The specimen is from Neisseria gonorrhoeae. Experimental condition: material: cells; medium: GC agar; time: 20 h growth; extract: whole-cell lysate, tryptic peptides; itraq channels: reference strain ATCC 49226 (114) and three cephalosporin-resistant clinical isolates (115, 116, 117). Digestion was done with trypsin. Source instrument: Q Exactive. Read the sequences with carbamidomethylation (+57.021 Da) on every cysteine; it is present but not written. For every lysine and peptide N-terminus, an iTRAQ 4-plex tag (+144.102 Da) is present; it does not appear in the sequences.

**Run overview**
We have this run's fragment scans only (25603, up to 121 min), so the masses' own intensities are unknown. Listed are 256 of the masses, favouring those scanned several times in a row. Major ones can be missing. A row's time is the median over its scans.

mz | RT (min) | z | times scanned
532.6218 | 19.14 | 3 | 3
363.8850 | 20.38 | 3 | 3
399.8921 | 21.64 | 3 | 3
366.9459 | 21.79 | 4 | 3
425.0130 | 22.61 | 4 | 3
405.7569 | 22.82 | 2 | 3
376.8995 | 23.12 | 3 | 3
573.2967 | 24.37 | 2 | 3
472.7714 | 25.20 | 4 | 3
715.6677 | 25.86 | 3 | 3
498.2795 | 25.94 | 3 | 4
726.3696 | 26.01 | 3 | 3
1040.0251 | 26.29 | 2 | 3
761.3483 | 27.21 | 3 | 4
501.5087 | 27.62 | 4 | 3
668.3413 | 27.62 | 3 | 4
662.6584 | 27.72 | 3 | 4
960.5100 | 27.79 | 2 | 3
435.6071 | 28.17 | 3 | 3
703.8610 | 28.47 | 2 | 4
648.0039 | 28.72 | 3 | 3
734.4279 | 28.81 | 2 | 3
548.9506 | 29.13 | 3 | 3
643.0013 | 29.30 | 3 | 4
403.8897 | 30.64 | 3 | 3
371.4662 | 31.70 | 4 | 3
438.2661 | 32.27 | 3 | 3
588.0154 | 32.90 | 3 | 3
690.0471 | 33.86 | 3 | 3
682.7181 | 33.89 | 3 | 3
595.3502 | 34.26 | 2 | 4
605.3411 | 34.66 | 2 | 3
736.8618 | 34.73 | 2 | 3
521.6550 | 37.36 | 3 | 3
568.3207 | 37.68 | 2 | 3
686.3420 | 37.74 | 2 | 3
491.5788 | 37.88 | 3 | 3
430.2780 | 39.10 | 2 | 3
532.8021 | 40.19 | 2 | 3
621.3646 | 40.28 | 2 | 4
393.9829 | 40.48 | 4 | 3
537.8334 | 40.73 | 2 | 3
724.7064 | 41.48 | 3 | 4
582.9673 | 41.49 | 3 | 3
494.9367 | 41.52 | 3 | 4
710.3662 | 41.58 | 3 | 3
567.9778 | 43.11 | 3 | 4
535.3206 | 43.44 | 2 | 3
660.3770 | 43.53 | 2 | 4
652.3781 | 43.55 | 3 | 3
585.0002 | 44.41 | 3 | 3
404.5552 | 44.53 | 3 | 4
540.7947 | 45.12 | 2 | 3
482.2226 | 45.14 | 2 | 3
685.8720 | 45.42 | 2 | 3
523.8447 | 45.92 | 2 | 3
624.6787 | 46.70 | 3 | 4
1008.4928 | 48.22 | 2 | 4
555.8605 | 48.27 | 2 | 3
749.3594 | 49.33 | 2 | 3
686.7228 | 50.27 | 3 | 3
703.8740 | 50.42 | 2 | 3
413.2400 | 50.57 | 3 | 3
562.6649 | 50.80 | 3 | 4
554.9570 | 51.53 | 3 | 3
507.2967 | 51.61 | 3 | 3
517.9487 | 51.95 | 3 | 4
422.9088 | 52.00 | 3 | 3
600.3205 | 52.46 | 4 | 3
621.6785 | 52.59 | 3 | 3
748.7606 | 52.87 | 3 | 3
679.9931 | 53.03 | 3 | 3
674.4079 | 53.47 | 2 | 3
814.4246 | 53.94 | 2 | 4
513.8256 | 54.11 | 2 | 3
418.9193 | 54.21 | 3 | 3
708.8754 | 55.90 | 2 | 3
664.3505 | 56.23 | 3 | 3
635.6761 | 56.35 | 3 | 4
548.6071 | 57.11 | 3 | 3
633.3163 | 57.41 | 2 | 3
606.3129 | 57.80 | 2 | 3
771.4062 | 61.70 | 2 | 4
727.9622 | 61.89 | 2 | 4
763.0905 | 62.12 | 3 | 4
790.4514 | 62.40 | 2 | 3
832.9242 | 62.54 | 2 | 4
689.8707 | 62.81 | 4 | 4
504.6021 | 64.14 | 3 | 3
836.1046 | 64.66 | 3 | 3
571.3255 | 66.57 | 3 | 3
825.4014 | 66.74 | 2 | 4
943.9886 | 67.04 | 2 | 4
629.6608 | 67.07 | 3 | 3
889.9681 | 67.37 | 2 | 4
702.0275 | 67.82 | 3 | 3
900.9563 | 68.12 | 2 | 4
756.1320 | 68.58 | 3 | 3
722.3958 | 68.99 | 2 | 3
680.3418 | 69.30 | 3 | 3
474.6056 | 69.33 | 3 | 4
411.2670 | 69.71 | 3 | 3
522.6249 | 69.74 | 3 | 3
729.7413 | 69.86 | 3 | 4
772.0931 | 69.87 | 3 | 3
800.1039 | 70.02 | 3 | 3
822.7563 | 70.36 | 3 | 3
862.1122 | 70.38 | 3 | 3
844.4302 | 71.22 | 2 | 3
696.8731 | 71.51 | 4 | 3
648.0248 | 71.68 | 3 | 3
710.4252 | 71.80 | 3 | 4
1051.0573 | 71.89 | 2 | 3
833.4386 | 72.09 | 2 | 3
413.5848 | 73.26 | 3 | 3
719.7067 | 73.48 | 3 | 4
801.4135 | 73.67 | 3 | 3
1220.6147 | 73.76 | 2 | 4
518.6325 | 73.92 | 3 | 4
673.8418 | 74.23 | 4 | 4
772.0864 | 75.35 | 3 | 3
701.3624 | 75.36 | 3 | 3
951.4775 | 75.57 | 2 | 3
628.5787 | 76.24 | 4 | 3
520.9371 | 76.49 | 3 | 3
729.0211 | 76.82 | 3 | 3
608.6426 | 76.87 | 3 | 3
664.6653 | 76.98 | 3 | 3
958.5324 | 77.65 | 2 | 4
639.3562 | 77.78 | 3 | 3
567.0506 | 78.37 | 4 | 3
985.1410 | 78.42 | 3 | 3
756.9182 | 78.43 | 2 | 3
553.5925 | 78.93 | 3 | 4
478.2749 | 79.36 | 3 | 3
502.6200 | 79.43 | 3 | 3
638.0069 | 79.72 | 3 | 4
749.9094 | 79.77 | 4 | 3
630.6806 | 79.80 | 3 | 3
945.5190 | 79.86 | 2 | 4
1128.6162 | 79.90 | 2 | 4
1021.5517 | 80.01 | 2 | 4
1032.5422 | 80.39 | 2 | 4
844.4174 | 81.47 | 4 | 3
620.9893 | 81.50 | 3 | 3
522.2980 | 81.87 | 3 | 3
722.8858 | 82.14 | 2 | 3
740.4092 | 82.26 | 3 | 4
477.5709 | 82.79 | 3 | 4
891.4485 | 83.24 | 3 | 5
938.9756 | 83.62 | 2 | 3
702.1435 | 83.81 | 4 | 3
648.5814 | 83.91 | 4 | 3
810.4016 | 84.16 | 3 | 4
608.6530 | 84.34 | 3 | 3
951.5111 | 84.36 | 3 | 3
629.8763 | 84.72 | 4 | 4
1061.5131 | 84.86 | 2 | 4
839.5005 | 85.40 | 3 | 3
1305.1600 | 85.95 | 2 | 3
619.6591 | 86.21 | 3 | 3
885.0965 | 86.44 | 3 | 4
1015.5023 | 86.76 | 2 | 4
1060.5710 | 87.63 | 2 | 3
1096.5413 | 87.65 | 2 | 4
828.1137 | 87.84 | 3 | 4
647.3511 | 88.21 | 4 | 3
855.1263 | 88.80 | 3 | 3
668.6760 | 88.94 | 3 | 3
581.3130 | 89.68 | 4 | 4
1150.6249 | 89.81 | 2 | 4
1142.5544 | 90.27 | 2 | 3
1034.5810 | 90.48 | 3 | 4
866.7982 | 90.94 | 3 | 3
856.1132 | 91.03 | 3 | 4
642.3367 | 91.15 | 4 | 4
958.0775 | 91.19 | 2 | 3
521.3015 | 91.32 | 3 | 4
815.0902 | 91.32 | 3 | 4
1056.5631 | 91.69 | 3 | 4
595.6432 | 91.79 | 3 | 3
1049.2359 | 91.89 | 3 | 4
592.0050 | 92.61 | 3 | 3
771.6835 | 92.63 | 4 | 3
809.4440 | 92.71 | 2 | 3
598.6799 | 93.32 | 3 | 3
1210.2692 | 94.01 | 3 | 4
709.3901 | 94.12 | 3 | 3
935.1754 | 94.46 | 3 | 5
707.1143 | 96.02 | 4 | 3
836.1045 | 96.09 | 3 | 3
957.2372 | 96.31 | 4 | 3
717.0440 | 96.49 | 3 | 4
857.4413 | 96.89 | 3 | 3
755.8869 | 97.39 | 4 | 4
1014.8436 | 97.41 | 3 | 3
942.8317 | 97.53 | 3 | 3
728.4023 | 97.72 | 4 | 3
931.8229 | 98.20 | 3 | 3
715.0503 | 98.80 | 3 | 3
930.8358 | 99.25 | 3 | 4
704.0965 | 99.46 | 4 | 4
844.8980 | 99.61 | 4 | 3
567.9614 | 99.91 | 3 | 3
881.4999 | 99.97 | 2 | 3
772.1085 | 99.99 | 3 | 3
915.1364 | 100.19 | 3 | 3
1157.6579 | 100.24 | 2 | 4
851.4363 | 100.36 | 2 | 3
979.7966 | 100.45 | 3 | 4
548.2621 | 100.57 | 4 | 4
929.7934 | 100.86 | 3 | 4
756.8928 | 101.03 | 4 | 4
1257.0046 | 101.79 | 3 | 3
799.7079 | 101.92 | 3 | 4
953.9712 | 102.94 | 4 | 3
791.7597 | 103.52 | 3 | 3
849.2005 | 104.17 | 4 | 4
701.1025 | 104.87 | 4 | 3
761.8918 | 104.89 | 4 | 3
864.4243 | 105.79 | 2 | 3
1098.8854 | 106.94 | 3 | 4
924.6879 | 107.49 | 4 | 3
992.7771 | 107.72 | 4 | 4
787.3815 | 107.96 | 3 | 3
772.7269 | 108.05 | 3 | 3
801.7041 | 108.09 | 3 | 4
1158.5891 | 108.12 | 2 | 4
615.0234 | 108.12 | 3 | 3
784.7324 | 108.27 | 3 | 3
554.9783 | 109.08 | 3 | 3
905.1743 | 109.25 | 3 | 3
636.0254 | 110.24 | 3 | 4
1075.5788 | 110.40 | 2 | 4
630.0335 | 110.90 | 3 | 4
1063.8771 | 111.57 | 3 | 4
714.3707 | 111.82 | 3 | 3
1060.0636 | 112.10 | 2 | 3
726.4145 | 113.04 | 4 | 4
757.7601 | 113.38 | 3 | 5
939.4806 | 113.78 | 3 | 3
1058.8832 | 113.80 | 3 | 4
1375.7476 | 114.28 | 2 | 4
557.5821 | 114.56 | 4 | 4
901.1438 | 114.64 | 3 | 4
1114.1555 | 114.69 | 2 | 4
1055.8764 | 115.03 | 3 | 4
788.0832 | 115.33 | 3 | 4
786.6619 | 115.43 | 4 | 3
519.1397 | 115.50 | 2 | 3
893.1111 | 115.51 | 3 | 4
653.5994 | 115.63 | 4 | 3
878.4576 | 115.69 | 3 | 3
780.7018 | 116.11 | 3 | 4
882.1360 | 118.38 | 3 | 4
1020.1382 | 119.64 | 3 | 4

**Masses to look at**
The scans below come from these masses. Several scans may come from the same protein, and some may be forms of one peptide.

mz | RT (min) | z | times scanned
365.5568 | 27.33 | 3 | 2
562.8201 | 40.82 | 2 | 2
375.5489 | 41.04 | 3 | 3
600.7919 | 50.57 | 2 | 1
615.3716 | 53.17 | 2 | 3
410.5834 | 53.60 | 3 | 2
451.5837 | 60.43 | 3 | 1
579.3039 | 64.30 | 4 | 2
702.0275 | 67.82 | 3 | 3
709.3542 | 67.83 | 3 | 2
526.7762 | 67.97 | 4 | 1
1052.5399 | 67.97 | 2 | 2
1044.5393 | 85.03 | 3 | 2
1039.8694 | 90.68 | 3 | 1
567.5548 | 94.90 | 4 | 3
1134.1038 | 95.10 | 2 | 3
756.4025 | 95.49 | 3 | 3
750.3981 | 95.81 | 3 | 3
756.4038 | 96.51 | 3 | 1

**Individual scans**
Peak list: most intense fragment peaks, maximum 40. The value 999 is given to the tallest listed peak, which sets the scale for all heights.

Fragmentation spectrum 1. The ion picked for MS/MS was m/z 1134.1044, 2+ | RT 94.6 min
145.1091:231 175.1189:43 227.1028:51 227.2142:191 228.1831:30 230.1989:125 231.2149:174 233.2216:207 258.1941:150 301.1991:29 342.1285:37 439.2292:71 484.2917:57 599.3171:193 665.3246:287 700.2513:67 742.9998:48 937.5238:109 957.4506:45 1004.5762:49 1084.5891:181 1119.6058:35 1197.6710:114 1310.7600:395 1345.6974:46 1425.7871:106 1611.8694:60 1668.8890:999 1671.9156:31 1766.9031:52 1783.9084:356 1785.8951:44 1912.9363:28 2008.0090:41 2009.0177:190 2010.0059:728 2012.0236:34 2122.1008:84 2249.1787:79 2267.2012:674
Fragment ions: 175.12 y1, 439.23 y3, 665.32 y5, 937.52 y6, 1084.59 y7, 1197.67 y8, 1310.76 y9, 1425.79 y10, 1611.87 y11, 1668.89 y12, 1783.91 y13, 1912.94 y14, 2010.01 y15, 258.19 b1, 484.29 b3, 599.32 b4, 957.45 b7, 1766.90 y13-NH3, 230.20 a1, 2267.20 p, 227.10 int. PE, 342.13 int. PEN[+0.9840], 145.11 tag ion
Assignment: LPEN[+0.9840]GWDLLFKPEYTR [near certain]

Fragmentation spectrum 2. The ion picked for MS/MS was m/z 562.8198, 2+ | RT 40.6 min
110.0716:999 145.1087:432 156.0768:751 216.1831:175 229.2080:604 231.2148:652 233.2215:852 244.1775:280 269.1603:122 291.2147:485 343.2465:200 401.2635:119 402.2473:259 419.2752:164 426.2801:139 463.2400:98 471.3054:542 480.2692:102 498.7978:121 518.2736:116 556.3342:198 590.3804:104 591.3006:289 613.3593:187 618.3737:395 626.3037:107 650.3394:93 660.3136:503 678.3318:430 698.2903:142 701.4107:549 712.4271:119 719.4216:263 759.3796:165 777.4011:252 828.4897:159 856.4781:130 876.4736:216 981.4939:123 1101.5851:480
Fragment ions: 156.08 y1, 269.16 y2, 244.18 b1, 343.25 b2, 471.31 b3, 618.37 b4, 719.42 b5, 856.48 b6, 701.41 b5-H2O, 216.18 a1, 590.38 a4, 828.49 a6, 110.07 imm(H), 145.11 tag ion
Assignment: VVQFTHIH [near certain]
Likely co-fragmented peptide: FNGQSVVVVGHQK (3+), giving 291.21 y1, 419.28 y2, 463.24 b3, 556.33 y3, 591.30 b4, 678.33 b5, 712.43 y5, 777.40 b6, 876.47 b7

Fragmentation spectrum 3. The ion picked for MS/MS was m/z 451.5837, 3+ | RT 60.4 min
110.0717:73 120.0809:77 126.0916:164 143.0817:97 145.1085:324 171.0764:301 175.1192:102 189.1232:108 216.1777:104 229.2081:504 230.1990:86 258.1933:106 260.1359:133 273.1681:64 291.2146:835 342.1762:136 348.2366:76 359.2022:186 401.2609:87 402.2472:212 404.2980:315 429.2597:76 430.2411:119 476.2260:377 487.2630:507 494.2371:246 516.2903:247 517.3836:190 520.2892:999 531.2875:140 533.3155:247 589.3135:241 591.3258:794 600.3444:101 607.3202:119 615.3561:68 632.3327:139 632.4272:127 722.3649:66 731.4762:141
Fragment ions: 175.12 y1, 359.20 y3, 430.24 y4, 531.29 y5, 632.33 y6, 260.14 b1, 494.24 b3, 607.32 b4, 342.18 y3-NH3, 476.23 b3-H2O, 589.31 b4-H2O, 120.08 imm(F), 145.11 tag ion
Assignment: DFSLITTAPSR via the M+1 peak [near certain]

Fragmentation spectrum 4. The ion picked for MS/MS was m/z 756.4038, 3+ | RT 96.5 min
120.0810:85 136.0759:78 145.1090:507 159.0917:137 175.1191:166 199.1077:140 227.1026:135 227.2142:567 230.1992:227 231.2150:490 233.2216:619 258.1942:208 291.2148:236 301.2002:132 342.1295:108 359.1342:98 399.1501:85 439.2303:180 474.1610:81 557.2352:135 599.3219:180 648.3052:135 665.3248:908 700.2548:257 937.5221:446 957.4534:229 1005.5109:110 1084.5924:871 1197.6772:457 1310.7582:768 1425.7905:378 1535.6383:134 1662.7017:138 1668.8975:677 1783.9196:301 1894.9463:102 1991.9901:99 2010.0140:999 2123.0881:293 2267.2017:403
Same neutral mass as scan 1, at another charge, but 2 min later. Recurring here: that scan's y6, y7, y8, y9, y10, y12, y13 and y15.
Fragment ions: 175.12 y1, 439.23 y3, 665.32 y5, 937.52 y6, 1084.59 y7, 1197.68 y8, 1310.76 y9, 1425.79 y10, 1668.90 y12, 1783.92 y13, 2010.01 y15, 1005.51 y15²⁺, 258.19 b1, 599.32 b4, 957.45 b7, 648.31 y5-NH3, 1894.95 y14-H2O, 1991.99 y15-H2O, 230.20 a1, 2267.20 p, 199.11 int. PE-CO, 227.10 int. PE, 342.13 int. PEN[+0.9840], 359.13 int. N[+0.9840]GW, 399.15 int. PEN[+0.9840]G, 474.16 int. N[+0.9840]GWD, 700.25 int. PEN[+0.9840]GWD, 120.08 imm(F), 136.08 imm(Y), 159.09 imm(W), 145.11 tag ion
Assignment: LPEN[+0.9840]GWDLLFKPEYTR [near certain]

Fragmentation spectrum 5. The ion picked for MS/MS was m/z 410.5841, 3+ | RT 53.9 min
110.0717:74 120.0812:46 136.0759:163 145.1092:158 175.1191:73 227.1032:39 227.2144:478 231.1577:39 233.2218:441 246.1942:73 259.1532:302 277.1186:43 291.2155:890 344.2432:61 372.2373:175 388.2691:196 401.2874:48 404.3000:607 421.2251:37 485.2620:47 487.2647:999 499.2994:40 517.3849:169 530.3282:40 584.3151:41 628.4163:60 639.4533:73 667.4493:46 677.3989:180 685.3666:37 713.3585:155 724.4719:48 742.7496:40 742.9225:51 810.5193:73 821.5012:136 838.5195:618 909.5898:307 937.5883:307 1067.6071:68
Fragment ions: 291.22 y1, 404.30 y2, 517.38 y3, 259.15 b1, 372.24 b2, 487.26 b3, 584.32 b4, 713.36 b5, 628.42 y4-H2O, 231.16 a1, 344.24 a2, 685.37 a5, 227.10 int. PE, 145.11 tag ion
Assignment: NIDPELLK [near certain]

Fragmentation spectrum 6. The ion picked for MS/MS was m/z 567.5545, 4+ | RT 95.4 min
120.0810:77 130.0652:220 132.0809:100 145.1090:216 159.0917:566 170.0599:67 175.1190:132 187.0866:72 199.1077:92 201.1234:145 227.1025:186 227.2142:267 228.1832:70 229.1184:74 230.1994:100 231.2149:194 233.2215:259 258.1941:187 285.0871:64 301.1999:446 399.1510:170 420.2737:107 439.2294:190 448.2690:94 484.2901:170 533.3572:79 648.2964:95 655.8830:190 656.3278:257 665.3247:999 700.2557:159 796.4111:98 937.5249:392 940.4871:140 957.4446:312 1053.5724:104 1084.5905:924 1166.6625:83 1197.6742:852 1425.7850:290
Same neutral mass as scan 4, in a different charge state. Recurring here: scan 4's b7, y1, y3, y5, y6, y7, y8 and y10.
Fragment ions: 175.12 y1, 439.23 y3, 665.32 y5, 937.52 y6, 1084.59 y7, 1197.67 y8, 655.88 y9²⁺, 1425.79 y10, 258.19 b1, 484.29 b3, 957.44 b7, 648.30 y5-NH3, 230.20 a1, 199.11 int. PE-CO, 201.12 int. DL-CO, 227.10 int. PE, 229.12 int. DL, 399.15 int. PEN[+0.9840]G, 420.27 int. FK, 533.36 int. LFK, 700.26 int. PEN[+0.9840]GWD, 120.08 imm(F), 159.09 imm(W), 145.11 tag ion
Assignment: LPEN[+0.9840]GWDLLFKPEYTR [very likely]

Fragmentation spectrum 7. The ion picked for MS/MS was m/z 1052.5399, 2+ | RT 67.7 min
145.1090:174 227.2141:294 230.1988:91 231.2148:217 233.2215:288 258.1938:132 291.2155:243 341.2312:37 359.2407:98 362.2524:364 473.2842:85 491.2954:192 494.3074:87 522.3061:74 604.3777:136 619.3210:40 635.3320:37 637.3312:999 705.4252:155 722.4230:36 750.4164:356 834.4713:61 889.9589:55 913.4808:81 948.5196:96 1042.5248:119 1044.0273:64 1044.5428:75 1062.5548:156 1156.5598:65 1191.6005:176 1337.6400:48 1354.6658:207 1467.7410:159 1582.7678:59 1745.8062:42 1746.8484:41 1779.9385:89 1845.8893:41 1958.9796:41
Fragment ions: 291.22 y1, 362.25 y2, 491.30 y3, 604.38 y4, 705.43 y5, 834.47 y6, 948.52 y7, 1062.55 y8, 1191.60 y9, 1354.67 y10, 1467.74 y11, 1582.77 y12, 258.19 b1, 359.24 b2, 522.31 b3, 637.33 b4, 750.42 b5, 913.48 b6, 1042.52 b7, 1156.56 b8, 473.28 y3-H2O, 1044.54 y8-H2O, 1337.64 y10-NH3, 341.23 b2-H2O, 619.32 b4-H2O, 230.20 a1, 494.31 a3, 722.42 a5, 1044.03 p-NH3²⁺, 145.11 tag ion
Assignment: LTYDLYENNETLEAK [near certain]

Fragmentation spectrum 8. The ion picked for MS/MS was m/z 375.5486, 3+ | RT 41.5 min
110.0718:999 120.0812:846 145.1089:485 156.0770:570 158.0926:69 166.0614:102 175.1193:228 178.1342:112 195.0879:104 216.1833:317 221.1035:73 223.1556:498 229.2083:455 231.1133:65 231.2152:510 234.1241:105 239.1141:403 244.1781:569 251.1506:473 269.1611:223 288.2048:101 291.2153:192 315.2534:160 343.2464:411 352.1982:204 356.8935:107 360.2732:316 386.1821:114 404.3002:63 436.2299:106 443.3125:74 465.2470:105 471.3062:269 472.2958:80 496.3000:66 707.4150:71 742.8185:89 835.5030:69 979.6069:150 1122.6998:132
The same neutral mass as scan 2, at another charge. Recurring here: scan 2's b1, b2, b3, y1 and y2.
Fragment ions: 156.08 y1, 269.16 y2, 244.18 b1, 343.25 b2, 471.31 b3, 251.15 y2-H2O, 216.18 a1, 315.25 a2, 443.31 a3, 221.10 int. TH-H2O, 239.11 int. TH, 352.20 int. THI, 386.18 int. FTH, 110.07 imm(H), 120.08 imm(F), 145.11 tag ion
Assignment: VVQFTHIH [near certain]

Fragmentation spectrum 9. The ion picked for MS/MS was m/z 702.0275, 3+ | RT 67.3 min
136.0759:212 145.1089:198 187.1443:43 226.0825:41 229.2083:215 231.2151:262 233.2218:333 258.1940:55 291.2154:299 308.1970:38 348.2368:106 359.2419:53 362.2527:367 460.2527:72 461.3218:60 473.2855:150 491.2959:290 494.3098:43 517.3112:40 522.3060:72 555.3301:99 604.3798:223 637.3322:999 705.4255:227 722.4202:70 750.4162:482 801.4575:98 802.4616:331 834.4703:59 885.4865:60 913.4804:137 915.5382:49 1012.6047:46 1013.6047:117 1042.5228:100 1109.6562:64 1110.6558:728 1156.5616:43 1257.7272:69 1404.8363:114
The same neutral mass as scan 7, at another charge and at about the same time. The peaks in common include scan 7's b7, b8, y1, y2, y3, y4, y5 and y6.
Fragment ions: 291.22 y1, 362.25 y2, 491.30 y3, 604.38 y4, 705.43 y5, 834.47 y6, 258.19 b1, 359.24 b2, 522.31 b3, 637.33 b4, 750.42 b5, 913.48 b6, 1042.52 b7, 1156.56 b8, 473.29 y3-H2O, 494.31 a3, 722.42 a5, 885.49 a6, 136.08 imm(Y), 145.11 tag ion
Assignment: LTYDLYENNETLEAK [near certain]

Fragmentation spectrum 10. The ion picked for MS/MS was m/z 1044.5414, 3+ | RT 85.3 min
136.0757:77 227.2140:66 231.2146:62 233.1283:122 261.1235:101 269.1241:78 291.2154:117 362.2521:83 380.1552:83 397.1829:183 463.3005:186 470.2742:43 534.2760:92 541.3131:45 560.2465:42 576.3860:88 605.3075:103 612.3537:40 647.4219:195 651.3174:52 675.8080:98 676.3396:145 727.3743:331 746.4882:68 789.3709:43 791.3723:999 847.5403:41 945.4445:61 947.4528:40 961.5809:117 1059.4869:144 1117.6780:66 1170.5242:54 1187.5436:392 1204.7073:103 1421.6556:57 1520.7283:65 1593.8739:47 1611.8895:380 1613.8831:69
Fragment ions: 291.22 y1, 362.25 y2, 463.30 y3, 576.39 y4, 647.42 y5, 746.49 y6, 847.54 y7, 961.58 y8, 1117.68 y10, 1204.71 y11, 1611.89 y14, 534.28 b3, 605.31 b4, 676.34 b5, 791.37 b6, 945.44 b8, 1059.49 b9, 1187.54 b10, 1421.66 b12, 1520.73 b13, 1593.87 y14-H2O, 470.27 b3-CH4SO, 541.31 b4-CH4SO, 727.37 b6-CH4SO, 1170.52 b10-NH3, 233.13 int. PY-CO, 261.12 int. PY, 269.12 int. PGN, 397.18 int. PGNQ, 560.25 int. PGNQY, 651.32 int. PYFSGV, 136.08 imm(Y)
Assignment: M[+15.9949]LEAADPGNQYAVPYFSGVNTVAITAK [near certain]

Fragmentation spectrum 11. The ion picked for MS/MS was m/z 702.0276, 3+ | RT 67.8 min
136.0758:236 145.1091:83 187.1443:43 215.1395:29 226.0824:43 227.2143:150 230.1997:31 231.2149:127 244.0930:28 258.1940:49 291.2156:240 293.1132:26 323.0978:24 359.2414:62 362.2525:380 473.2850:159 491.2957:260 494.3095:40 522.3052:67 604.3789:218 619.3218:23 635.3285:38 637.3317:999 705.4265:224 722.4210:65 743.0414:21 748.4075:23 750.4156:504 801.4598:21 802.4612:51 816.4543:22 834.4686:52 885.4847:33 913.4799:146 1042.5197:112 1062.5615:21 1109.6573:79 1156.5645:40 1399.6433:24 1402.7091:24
Same precursor as scan 9. Recurring here: that scan's b7, b8, y1, y2, y3, y4, y5 and y6.
Fragment ions: 291.22 y1, 362.25 y2, 491.30 y3, 604.38 y4, 705.43 y5, 834.47 y6, 1062.56 y8, 258.19 b1, 359.24 b2, 522.31 b3, 637.33 b4, 750.42 b5, 913.48 b6, 1042.52 b7, 1156.56 b8, 1399.64 b10, 473.29 y3-H2O, 816.45 y6-H2O, 619.32 b4-H2O, 230.20 a1, 494.31 a3, 722.42 a5, 885.48 a6, 187.14 int. TL-CO, 215.14 int. TL, 226.08 int. EN-H2O, 244.09 int. EN, 293.11 int. YE, 136.08 imm(Y), 145.11 tag ion
Assignment: LTYDLYENNETLEAK [near certain]

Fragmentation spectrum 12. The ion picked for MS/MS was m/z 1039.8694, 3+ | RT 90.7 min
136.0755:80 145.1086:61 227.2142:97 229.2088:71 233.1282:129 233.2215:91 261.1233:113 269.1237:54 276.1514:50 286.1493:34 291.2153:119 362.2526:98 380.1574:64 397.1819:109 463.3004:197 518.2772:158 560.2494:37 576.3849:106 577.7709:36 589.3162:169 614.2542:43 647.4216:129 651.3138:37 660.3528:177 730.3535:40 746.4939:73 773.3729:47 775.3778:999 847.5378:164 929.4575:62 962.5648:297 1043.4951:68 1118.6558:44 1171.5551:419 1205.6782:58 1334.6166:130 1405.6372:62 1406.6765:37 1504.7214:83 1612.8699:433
Fragment ions: 291.22 y1, 362.25 y2, 463.30 y3, 576.38 y4, 647.42 y5, 746.49 y6, 847.54 y7, 962.56 y8, 1118.66 y10, 1205.68 y11, 1612.87 y14, 276.15 b1, 518.28 b3, 589.32 b4, 660.35 b5, 775.38 b6, 929.46 b8, 1043.50 b9, 1171.56 b10, 1334.62 b11, 1504.72 b13, 233.13 int. PY-CO, 261.12 int. PY, 269.12 int. PGN, 397.18 int. PGNQ, 560.25 int. PGNQY, 651.31 int. PYFSGV, 136.08 imm(Y), 145.11 tag ion
Assignment: MLEAADPGNQYAVPYFSGVN[+0.9840]TVAITAK via the M+1 peak [very likely]

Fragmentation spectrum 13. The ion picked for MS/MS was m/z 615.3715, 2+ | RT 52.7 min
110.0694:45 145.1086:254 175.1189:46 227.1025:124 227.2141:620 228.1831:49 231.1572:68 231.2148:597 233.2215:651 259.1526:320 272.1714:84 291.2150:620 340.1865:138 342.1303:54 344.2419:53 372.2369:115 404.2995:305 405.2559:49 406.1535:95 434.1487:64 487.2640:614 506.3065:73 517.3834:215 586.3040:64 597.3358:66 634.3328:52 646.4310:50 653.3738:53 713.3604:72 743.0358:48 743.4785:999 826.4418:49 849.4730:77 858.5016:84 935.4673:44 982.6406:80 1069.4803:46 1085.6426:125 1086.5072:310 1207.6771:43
The same neutral mass as scan 5, in a different charge state. Recurring here: that scan's b1, b2, b3, b5, y1, y2 and y3.
Fragment ions: 291.22 y1, 404.30 y2, 517.38 y3, 646.43 y4, 743.48 y5, 858.50 y6, 259.15 b1, 372.24 b2, 487.26 b3, 713.36 b5, 826.44 b6, 231.16 a1, 344.24 a2, 227.10 int. PE, 340.19 int. PEL, 342.13 int. DPE, 145.11 tag ion
Assignment: NIDPELLK [near certain]

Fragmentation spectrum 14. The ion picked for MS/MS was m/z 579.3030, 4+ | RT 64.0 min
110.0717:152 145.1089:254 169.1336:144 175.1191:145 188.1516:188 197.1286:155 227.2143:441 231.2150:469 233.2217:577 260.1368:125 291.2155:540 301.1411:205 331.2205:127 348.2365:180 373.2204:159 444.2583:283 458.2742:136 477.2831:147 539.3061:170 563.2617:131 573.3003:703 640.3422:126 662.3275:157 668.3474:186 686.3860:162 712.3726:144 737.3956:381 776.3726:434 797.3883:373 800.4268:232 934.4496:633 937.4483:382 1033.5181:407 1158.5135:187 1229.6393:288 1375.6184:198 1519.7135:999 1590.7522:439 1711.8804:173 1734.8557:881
Fragment ions: 175.12 y1, 539.31 y5, 668.35 y6, 797.39 y7, 934.45 y8, 1033.52 y9, 1229.64 y11, 260.14 b1, 373.22 b2, 444.26 b3, 573.30 b4, 686.39 b5, 800.43 b6, 110.07 imm(H), 145.11 tag ion
Assignment: DLAEINIGDPVVHEEHGIGR [near certain]

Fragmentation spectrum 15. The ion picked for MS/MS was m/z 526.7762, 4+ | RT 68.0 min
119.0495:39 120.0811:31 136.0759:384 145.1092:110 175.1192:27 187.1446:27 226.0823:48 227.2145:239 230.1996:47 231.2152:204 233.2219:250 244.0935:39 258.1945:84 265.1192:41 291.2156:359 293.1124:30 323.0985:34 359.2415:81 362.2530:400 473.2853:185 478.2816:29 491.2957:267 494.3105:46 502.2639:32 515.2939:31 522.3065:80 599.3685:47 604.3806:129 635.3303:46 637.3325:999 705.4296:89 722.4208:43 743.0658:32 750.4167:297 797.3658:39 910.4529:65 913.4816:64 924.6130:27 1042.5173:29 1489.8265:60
Same neutral mass as scan 7, in a different charge state and at about the same time. The peaks in common include scan 7's b5, b6, b7, y1, y2, y3, y4 and y5.
Fragment ions: 291.22 y1, 362.25 y2, 491.30 y3, 604.38 y4, 705.43 y5, 258.19 b1, 359.24 b2, 522.31 b3, 637.33 b4, 750.42 b5, 913.48 b6, 1042.52 b7, 473.29 y3-H2O, 230.20 a1, 494.31 a3, 722.42 a5, 226.08 int. EN-H2O, 244.09 int. EN, 265.12 int. TY, 293.11 int. YE, 136.08 imm(Y), 145.11 tag ion
Assignment: LTYDLYENNETLEAK [very likely]

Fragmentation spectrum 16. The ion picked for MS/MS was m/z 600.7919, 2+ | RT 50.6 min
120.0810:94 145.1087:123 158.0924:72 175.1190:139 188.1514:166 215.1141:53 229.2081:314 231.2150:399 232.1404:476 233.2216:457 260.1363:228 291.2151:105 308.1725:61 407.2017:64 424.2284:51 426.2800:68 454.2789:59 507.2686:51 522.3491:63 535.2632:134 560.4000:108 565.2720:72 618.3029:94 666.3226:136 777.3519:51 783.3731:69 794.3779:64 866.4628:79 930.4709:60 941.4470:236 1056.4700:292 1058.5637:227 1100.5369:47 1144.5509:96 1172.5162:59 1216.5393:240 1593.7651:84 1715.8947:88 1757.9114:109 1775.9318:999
Fragment ions: 175.12 y1, 232.14 y2, 565.27 y5, 666.32 y6, 794.38 y7, 941.45 y8, 260.14 b1, 407.20 b2, 535.26 b3, 158.09 y1-NH3, 215.11 y2-NH3, 777.35 y7-NH3, 618.30 b4-H2O, 507.27 a3, 120.08 imm(F), 145.11 tag ion
Assignment: DFQTAFDGR [near certain]

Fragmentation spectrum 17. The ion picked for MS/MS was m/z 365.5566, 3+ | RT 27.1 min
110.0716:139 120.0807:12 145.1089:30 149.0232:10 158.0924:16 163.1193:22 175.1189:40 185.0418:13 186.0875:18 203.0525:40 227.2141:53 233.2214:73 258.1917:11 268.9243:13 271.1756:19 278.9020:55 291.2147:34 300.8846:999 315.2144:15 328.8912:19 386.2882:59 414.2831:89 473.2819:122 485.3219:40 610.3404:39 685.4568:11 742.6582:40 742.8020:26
Fragment ions: 175.12 y1, 473.28 y4, 610.34 y5, 258.19 b1, 315.21 b2, 414.28 b3, 485.32 b4, 158.09 y1-NH3, 271.18 y2-NH3, 386.29 a3, 110.07 imm(H), 145.11 tag ion
Assignment: IGVAHGQLR [near certain]

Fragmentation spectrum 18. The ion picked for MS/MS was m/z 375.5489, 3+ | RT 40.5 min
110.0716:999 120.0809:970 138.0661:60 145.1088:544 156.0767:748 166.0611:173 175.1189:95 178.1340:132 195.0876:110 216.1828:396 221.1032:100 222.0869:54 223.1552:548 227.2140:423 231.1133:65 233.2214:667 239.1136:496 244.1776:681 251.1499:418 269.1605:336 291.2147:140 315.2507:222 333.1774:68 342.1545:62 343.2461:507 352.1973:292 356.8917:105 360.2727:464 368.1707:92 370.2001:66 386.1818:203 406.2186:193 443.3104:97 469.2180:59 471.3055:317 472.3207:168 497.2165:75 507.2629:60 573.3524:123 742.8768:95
The same neutral mass as scan 2, in a different charge state and at about the same time. Shared peaks include that scan's b1, b2, b3, y1 and y2.
Fragment ions: 156.08 y1, 269.16 y2, 406.22 y3, 507.26 y4, 244.18 b1, 343.25 b2, 471.31 b3, 138.07 y1-H2O, 251.15 y2-H2O, 216.18 a1, 315.25 a2, 443.31 a3, 221.10 int. TH-H2O, 239.11 int. TH, 352.20 int. THI, 368.17 int. FTH-H2O, 386.18 int. FTH, 110.07 imm(H), 120.08 imm(F), 145.11 tag ion
Assignment: VVQFTHIH [near certain]

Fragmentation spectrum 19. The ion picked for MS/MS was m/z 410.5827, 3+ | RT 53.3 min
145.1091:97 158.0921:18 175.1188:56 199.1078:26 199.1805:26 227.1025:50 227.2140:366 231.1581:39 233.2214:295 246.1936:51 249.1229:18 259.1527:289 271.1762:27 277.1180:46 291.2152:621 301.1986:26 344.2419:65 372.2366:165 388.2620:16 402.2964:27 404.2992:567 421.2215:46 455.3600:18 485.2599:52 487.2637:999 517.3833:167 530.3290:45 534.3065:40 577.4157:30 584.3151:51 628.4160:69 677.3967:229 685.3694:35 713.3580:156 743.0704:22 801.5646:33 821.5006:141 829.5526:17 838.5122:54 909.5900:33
The same neutral mass as scan 13, at another charge. The peaks in common include that scan's b1, b2, b3, b5, y1, y2 and y3.
Fragment ions: 291.22 y1, 404.30 y2, 517.38 y3, 259.15 b1, 372.24 b2, 487.26 b3, 584.32 b4, 713.36 b5, 628.42 y4-H2O, 231.16 a1, 344.24 a2, 199.11 int. PE-CO, 227.10 int. PE, 145.11 tag ion
Assignment: NIDPELLK [near certain]

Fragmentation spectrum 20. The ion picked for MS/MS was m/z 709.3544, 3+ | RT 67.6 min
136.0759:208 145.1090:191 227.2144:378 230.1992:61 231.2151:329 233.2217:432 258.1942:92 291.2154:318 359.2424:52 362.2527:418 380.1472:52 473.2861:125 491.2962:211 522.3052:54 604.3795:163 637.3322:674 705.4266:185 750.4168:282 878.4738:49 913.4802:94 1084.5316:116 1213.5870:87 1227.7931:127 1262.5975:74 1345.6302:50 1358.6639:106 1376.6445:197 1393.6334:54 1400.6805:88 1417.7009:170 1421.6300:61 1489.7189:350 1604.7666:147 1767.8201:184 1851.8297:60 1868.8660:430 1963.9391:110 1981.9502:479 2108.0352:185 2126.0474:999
Compared with scan 15, this peptide measures about 21.97 Da heavier. Recurring here: that scan's b4, b5, b6, y1, y2, y3, y4 and y5.
Fragment ions: 291.22 y1, 362.25 y2, 491.30 y3, 604.38 y4, 705.43 y5, 1213.59 y9, 1376.64 y10, 1489.72 y11, 1604.77 y12, 1767.82 y13, 1868.87 y14, 258.19 b1, 359.24 b2, 522.31 b3, 637.33 b4, 750.42 b5, 913.48 b6, 1421.63 b10, 473.29 y3-H2O, 1851.83 y14-NH3, 230.20 a1, 1393.63 a10, 2126.05 p, 380.15 int. TYD, 136.08 imm(Y), 145.11 tag ion
Assignment: LTYDLYENNETLEAK + a sodium ion in place of a proton (+21.982 Da) (site open) [very likely]

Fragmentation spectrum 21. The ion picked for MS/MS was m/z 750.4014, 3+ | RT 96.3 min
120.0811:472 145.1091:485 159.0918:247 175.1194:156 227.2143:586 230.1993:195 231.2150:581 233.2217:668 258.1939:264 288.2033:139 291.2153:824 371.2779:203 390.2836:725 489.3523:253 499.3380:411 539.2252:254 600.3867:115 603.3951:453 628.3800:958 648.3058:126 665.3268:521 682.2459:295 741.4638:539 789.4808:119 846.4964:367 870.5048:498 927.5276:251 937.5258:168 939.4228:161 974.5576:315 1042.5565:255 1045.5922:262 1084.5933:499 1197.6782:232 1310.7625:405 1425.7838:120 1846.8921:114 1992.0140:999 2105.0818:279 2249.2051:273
Against scan 6, this peptide measures about 18.01 Da lighter. The peaks in common include that scan's b1, y1, y5, y6, y7, y8 and y10.
Fragment ions: 175.12 y1, 665.33 y5, 937.53 y6, 1084.59 y7, 1197.68 y8, 1310.76 y9, 1425.78 y10, 1992.01 y15, 258.19 b1, 648.31 y5-NH3, 230.20 a1, 682.25 int. PEN[-17.0265]GWD, 120.08 imm(F), 159.09 imm(W), 145.11 tag ion
Assignment: LPEN[-17.0265]GWDLLFKPEYTR [likely]

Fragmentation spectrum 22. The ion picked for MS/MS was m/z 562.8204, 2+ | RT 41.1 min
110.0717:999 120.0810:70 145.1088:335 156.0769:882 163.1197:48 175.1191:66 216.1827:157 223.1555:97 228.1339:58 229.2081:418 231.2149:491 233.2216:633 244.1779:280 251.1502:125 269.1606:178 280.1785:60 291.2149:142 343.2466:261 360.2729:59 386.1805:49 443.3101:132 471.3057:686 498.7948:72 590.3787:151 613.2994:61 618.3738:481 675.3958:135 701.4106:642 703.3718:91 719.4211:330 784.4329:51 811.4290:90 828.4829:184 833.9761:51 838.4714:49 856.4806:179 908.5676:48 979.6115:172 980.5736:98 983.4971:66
Same precursor as scan 2. Shared peaks include scan 2's b1, b2, b3, b4, b5, b6, y1 and y2.
Fragment ions: 156.08 y1, 269.16 y2, 244.18 b1, 343.25 b2, 471.31 b3, 618.37 b4, 719.42 b5, 856.48 b6, 251.15 y2-H2O, 701.41 b5-H2O, 838.47 b6-H2O, 216.18 a1, 443.31 a3, 590.38 a4, 828.48 a6, 228.13 int. VQ, 386.18 int. FTH, 110.07 imm(H), 120.08 imm(F), 145.11 tag ion
Assignment: VVQFTHIH [near certain]

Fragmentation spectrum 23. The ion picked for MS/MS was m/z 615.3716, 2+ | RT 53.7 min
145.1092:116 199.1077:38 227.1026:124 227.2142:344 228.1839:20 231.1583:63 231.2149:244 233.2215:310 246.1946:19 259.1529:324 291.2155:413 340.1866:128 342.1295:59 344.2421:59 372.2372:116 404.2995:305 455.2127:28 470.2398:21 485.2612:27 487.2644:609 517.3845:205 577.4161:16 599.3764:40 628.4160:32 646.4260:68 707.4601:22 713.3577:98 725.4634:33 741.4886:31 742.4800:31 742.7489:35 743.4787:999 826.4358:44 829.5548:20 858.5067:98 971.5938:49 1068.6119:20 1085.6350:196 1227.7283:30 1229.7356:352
Same precursor as scan 13. The peaks in common include that scan's b3, b5, y1, y2, y3, y4, y5 and y6.
Fragment ions: 291.22 y1, 404.30 y2, 517.38 y3, 646.43 y4, 743.48 y5, 858.51 y6, 971.59 y7, 259.15 b1, 372.24 b2, 487.26 b3, 713.36 b5, 628.42 y4-H2O, 725.46 y5-H2O, 470.24 b3-NH3, 231.16 a1, 344.24 a2, 1229.74 p, 199.11 int. PE-CO, 227.10 int. PE, 340.19 int. PEL, 342.13 int. DPE, 455.21 int. IDPE, 145.11 tag ion
Assignment: NIDPELLK [near certain]

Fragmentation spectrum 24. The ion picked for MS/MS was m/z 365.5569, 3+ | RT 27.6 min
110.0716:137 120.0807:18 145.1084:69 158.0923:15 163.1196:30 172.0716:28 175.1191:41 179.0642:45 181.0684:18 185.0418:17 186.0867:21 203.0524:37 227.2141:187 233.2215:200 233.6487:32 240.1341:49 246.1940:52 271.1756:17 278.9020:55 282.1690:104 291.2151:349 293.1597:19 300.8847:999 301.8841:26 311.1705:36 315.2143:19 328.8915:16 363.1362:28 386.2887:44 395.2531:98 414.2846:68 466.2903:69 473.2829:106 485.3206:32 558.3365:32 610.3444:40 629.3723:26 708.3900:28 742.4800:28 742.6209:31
The same precursor as scan 17. Recurring here: that scan's b2, b3, b4, y1, y4 and y5.
Fragment ions: 175.12 y1, 473.28 y4, 610.34 y5, 315.21 b2, 414.28 b3, 485.32 b4, 158.09 y1-NH3, 271.18 y2-NH3, 386.29 a3, 110.07 imm(H), 145.11 tag ion
Assignment: IGVAHGQLR [near certain]

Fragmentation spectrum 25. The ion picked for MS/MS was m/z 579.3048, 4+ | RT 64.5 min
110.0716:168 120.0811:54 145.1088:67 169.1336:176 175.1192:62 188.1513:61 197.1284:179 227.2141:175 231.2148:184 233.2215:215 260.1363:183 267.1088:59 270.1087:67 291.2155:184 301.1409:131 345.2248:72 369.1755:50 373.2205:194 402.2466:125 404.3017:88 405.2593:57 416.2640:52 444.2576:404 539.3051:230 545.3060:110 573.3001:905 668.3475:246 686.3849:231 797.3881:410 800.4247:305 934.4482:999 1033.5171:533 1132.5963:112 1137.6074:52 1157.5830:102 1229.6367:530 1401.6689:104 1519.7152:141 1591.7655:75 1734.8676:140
The same precursor as scan 14. Recurring here: scan 14's b6, y1, y5, y6, y7, y8, y9 and y11.
Fragment ions: 175.12 y1, 345.22 y3, 402.25 y4, 539.31 y5, 668.35 y6, 797.39 y7, 934.45 y8, 1033.52 y9, 1132.60 y10, 1229.64 y11, 260.14 b1, 373.22 b2, 444.26 b3, 573.30 b4, 686.38 b5, 800.42 b6, 416.26 a3, 545.31 a4, 169.13 int. PV-CO, 197.13 int. PV, 267.11 int. HE, 270.11 int. GDP, 369.18 int. GDPV, 110.07 imm(H), 145.11 tag ion
Assignment: DLAEINIGDPVVHEEHGIGR [near certain]

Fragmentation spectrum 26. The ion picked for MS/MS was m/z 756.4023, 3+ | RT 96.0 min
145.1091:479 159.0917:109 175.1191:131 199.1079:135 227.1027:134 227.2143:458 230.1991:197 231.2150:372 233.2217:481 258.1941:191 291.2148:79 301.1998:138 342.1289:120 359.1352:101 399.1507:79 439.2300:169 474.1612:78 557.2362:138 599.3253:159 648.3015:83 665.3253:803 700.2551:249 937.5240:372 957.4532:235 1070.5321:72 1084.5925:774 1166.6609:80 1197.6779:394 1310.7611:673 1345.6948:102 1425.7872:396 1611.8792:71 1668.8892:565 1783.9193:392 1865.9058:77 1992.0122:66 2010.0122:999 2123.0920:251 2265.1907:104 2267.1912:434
The same neutral mass as scan 6, in a different charge state. Recurring here: scan 6's b7, y1, y3, y5, y6, y7, y8 and y10.
Fragment ions: 175.12 y1, 439.23 y3, 665.33 y5, 937.52 y6, 1084.59 y7, 1197.68 y8, 1310.76 y9, 1425.79 y10, 1611.88 y11, 1668.89 y12, 1783.92 y13, 2010.01 y15, 258.19 b1, 957.45 b7, 1070.53 b8, 648.30 y5-NH3, 230.20 a1, 2267.19 p, 199.11 int. PE-CO, 227.10 int. PE, 342.13 int. PEN[+0.9840], 359.14 int. N[+0.9840]GW, 399.15 int. PEN[+0.9840]G, 474.16 int. N[+0.9840]GWD, 700.26 int. PEN[+0.9840]GWD, 159.09 imm(W), 145.11 tag ion
Assignment: LPEN[+0.9840]GWDLLFKPEYTR [near certain]

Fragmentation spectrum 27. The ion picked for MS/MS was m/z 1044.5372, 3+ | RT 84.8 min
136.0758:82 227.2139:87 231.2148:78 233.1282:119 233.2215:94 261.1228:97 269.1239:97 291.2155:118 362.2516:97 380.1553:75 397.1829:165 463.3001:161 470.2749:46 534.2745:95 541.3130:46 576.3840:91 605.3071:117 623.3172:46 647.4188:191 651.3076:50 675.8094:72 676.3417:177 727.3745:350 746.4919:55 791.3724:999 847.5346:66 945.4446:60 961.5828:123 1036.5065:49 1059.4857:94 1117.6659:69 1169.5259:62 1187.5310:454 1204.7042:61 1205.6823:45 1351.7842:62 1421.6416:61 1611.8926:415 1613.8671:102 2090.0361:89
Same precursor as scan 10. The peaks in common include that scan's y4, y5, y6, y7, y8, y10, y11 and y14.
Fragment ions: 291.22 y1, 362.25 y2, 463.30 y3, 576.38 y4, 647.42 y5, 746.49 y6, 847.53 y7, 961.58 y8, 1117.67 y10, 1204.70 y11, 1351.78 y12, 1611.89 y14, 534.27 b3, 605.31 b4, 676.34 b5, 791.37 b6, 945.44 b8, 1059.49 b9, 1187.53 b10, 1421.64 b12, 470.27 b3-CH4SO, 541.31 b4-CH4SO, 727.37 b6-CH4SO, 1169.53 b10-H2O, 233.13 int. PY-CO, 261.12 int. PY, 269.12 int. PGN, 397.18 int. PGNQ, 136.08 imm(Y)
Assignment: M[+15.9949]LEAADPGNQYAVPYFSGVNTVAITAK [near certain]

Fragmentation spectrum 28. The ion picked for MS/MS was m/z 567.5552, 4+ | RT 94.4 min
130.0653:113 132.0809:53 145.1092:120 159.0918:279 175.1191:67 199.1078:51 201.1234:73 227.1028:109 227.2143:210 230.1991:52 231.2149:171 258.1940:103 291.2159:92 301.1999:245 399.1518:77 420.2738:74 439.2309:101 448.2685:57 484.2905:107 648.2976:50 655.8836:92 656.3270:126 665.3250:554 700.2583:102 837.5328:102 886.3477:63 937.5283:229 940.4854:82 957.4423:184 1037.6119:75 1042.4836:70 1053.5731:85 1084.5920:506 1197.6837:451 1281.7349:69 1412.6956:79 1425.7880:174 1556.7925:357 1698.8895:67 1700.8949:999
Same neutral mass as scan 4, at another charge, but 2 min earlier. The peaks in common include scan 4's b7, y1, y3, y5, y6, y7, y8 and y10.
Fragment ions: 175.12 y1, 439.23 y3, 665.33 y5, 937.53 y6, 1084.59 y7, 1197.68 y8, 655.88 y9²⁺, 1425.79 y10, 258.19 b1, 484.29 b3, 957.44 b7, 648.30 y5-NH3, 230.20 a1, 199.11 int. PE-CO, 227.10 int. PE, 399.15 int. PEN[+0.9840]G, 420.27 int. FK, 700.26 int. PEN[+0.9840]GWD, 159.09 imm(W), 145.11 tag ion
Assignment: LPEN[+0.9840]GWDLLFKPEYTR [very likely]

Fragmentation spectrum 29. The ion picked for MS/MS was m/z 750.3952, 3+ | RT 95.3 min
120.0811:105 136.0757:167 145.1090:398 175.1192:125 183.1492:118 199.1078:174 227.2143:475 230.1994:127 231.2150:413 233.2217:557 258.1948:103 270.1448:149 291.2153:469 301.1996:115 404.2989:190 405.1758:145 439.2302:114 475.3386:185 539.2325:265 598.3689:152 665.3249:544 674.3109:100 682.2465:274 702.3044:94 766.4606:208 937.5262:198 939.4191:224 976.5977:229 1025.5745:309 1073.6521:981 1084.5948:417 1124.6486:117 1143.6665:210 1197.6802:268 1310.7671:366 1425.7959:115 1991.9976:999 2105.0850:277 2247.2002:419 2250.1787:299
Relative to scan 26, the neutral mass is about 18.02 Da lighter. Shared peaks include scan 26's y1, y3, y5, y6, y7, y8, y9 and y10. Moved by the same mass: that scan's y15 to 1992.00.
Fragment ions: 175.12 y1, 439.23 y3, 665.32 y5, 937.53 y6, 1084.59 y7, 1197.68 y8, 1310.77 y9, 1425.80 y10, 1992.00 y15, 258.19 b1, 230.20 a1, 682.25 int. PEN[-17.0265]GWD, 120.08 imm(F), 136.08 imm(Y), 145.11 tag ion
Assignment: LPEN[-17.0265]GWDLLFKPEYTR [likely]

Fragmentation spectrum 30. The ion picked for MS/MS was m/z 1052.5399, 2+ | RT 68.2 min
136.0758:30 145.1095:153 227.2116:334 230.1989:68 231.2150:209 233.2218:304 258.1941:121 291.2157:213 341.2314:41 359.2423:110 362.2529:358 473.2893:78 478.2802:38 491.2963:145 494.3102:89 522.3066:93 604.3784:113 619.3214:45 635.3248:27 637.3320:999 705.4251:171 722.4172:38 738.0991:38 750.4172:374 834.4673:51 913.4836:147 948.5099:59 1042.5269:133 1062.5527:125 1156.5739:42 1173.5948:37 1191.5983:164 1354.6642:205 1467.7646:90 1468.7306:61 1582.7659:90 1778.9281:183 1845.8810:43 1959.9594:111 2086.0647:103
The same precursor as scan 7. The peaks in common include scan 7's y5, y6, y7, y8, y9, y10, y11 and y12.
Fragment ions: 291.22 y1, 362.25 y2, 491.30 y3, 604.38 y4, 705.43 y5, 834.47 y6, 948.51 y7, 1062.55 y8, 1191.60 y9, 1354.66 y10, 1467.76 y11, 1582.77 y12, 258.19 b1, 359.24 b2, 522.31 b3, 637.33 b4, 750.42 b5, 913.48 b6, 1042.53 b7, 1156.57 b8, 473.29 y3-H2O, 1173.59 y9-H2O, 341.23 b2-H2O, 619.32 b4-H2O, 230.20 a1, 494.31 a3, 722.42 a5, 136.08 imm(Y), 145.11 tag ion
Assignment: LTYDLYENNETLEAK [near certain]

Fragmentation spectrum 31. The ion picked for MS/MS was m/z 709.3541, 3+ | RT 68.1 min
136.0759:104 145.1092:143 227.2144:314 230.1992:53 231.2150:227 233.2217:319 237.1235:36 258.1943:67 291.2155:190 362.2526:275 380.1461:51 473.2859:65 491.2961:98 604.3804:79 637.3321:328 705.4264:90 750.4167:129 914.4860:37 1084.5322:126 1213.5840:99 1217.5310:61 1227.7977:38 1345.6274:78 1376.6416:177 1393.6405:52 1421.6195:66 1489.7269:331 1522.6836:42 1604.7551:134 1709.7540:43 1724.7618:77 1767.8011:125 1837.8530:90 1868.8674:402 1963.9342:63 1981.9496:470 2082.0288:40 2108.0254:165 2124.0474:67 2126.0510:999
The same precursor as scan 20. Shared peaks include that scan's y3, y4, y5, y9, y10, y11, y12 and y14.
Fragment ions: 291.22 y1, 362.25 y2, 491.30 y3, 604.38 y4, 705.43 y5, 1213.58 y9, 1376.64 y10, 1489.73 y11, 1604.76 y12, 1868.87 y14, 258.19 b1, 637.33 b4, 750.42 b5, 1522.68 b11, 473.29 y3-H2O, 230.20 a1, 2126.05 p, 380.15 int. TYD, 136.08 imm(Y), 145.11 tag ion
Assignment: LTYDLYENNETLEAK with a sodium ion in place of a proton (+21.982 Da) (unlocalised) [very likely]

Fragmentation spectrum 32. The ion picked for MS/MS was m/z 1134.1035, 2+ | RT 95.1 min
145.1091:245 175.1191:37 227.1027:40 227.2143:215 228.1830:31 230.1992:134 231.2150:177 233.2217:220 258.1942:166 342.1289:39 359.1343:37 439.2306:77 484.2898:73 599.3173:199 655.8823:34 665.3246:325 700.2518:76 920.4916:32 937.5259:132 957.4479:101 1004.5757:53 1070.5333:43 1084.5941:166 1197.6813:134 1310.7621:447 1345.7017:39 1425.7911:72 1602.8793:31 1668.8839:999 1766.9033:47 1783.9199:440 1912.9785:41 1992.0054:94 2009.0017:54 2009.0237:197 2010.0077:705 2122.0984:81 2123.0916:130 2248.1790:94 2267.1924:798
The same neutral mass as scan 28, in a different charge state. Recurring here: scan 28's y1, y3, y5, y6, y7, y8, y9²⁺ and y10.
Fragment ions: 175.12 y1, 439.23 y3, 665.32 y5, 937.53 y6, 1084.59 y7, 1197.68 y8, 1310.76 y9, 655.88 y9²⁺, 1425.79 y10, 1668.88 y12, 1783.92 y13, 2010.01 y15, 258.19 b1, 484.29 b3, 599.32 b4, 957.45 b7, 1070.53 b8, 1602.88 b11, 920.49 y6-NH3, 1766.90 y13-NH3, 230.20 a1, 2267.19 p, 227.10 int. PE, 342.13 int. PEN[+0.9840], 359.13 int. N[+0.9840]GW, 145.11 tag ion
Assignment: LPEN[+0.9840]GWDLLFKPEYTR [near certain]

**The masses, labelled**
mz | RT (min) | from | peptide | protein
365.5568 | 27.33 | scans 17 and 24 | IGVAHGQLR | mfd
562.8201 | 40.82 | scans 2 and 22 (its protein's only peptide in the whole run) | VVQFTHIH | iscR (rests on one peptide)
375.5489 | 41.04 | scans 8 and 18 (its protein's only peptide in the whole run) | VVQFTHIH | iscR (rests on one peptide)
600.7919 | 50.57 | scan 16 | DFQTAFDGR | mfd
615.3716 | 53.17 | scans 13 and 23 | NIDPELLK | Putrescine-binding periplasmic protein (A0AB74EQN8)
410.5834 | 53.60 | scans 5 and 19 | NIDPELLK | Putrescine-binding periplasmic protein (A0AB74EQN8)
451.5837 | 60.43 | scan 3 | DFSLITTAPSR via the M+1 peak | mfd
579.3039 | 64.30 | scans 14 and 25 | DLAEINIGDPVVHEEHGIGR | mfd
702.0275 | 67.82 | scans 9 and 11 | LTYDLYENNETLEAK | Putrescine-binding periplasmic protein (A0AB74EQN8)
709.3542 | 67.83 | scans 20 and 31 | LTYDLYENNETLEAK + a sodium ion in place of a proton (+21.982 Da) (site open) | Putrescine-binding periplasmic protein (A0AB74EQN8)
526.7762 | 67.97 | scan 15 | LTYDLYENNETLEAK | Putrescine-binding periplasmic protein (A0AB74EQN8)
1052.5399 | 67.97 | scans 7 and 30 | LTYDLYENNETLEAK | Putrescine-binding periplasmic protein (A0AB74EQN8)
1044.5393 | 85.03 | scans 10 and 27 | M[+15.9949]LEAADPGNQYAVPYFSGVNTVAITAK | Putrescine-binding periplasmic protein (A0AB74EQN8)
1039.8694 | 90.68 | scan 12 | MLEAADPGNQYAVPYFSGVN[+0.9840]TVAITAK via the M+1 peak | Putrescine-binding periplasmic protein (A0AB74EQN8)
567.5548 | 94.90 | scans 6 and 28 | LPEN[+0.9840]GWDLLFKPEYTR | Putrescine-binding periplasmic protein (A0AB74EQN8)
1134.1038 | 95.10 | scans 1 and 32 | LPEN[+0.9840]GWDLLFKPEYTR | Putrescine-binding periplasmic protein (A0AB74EQN8)
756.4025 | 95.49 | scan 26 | LPEN[+0.9840]GWDLLFKPEYTR | Putrescine-binding periplasmic protein (A0AB74EQN8)
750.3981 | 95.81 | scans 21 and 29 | LPEN[-17.0265]GWDLLFKPEYTR (uncertain) | Putrescine-binding periplasmic protein (A0AB74EQN8), if the peptide is right
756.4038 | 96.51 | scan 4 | LPEN[+0.9840]GWDLLFKPEYTR | Putrescine-binding periplasmic protein (A0AB74EQN8)

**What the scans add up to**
- Scans 1, 4, 5, 6, 7, 9, 10, 11, 12, 13, 15, 19, 20, 23, 26, 27, 28, 30, 31 and 32: 4 peptides of Putrescine-binding periplasmic protein (ESCNG_210005, A0AB74EQN8). These scans cover residues 88-102, 142-176 and 185-200 of its 398 residues. Scans 21 and 29 may belong here too.
- Scans 3, 14, 16, 17, 24 and 25: 4 peptides of Transcription-repair-coupling factor (mfd, A0AB74E9Q0). These scans cover residues 361-369, 559-578, 858-868 and 924-932 of its 1234 residues.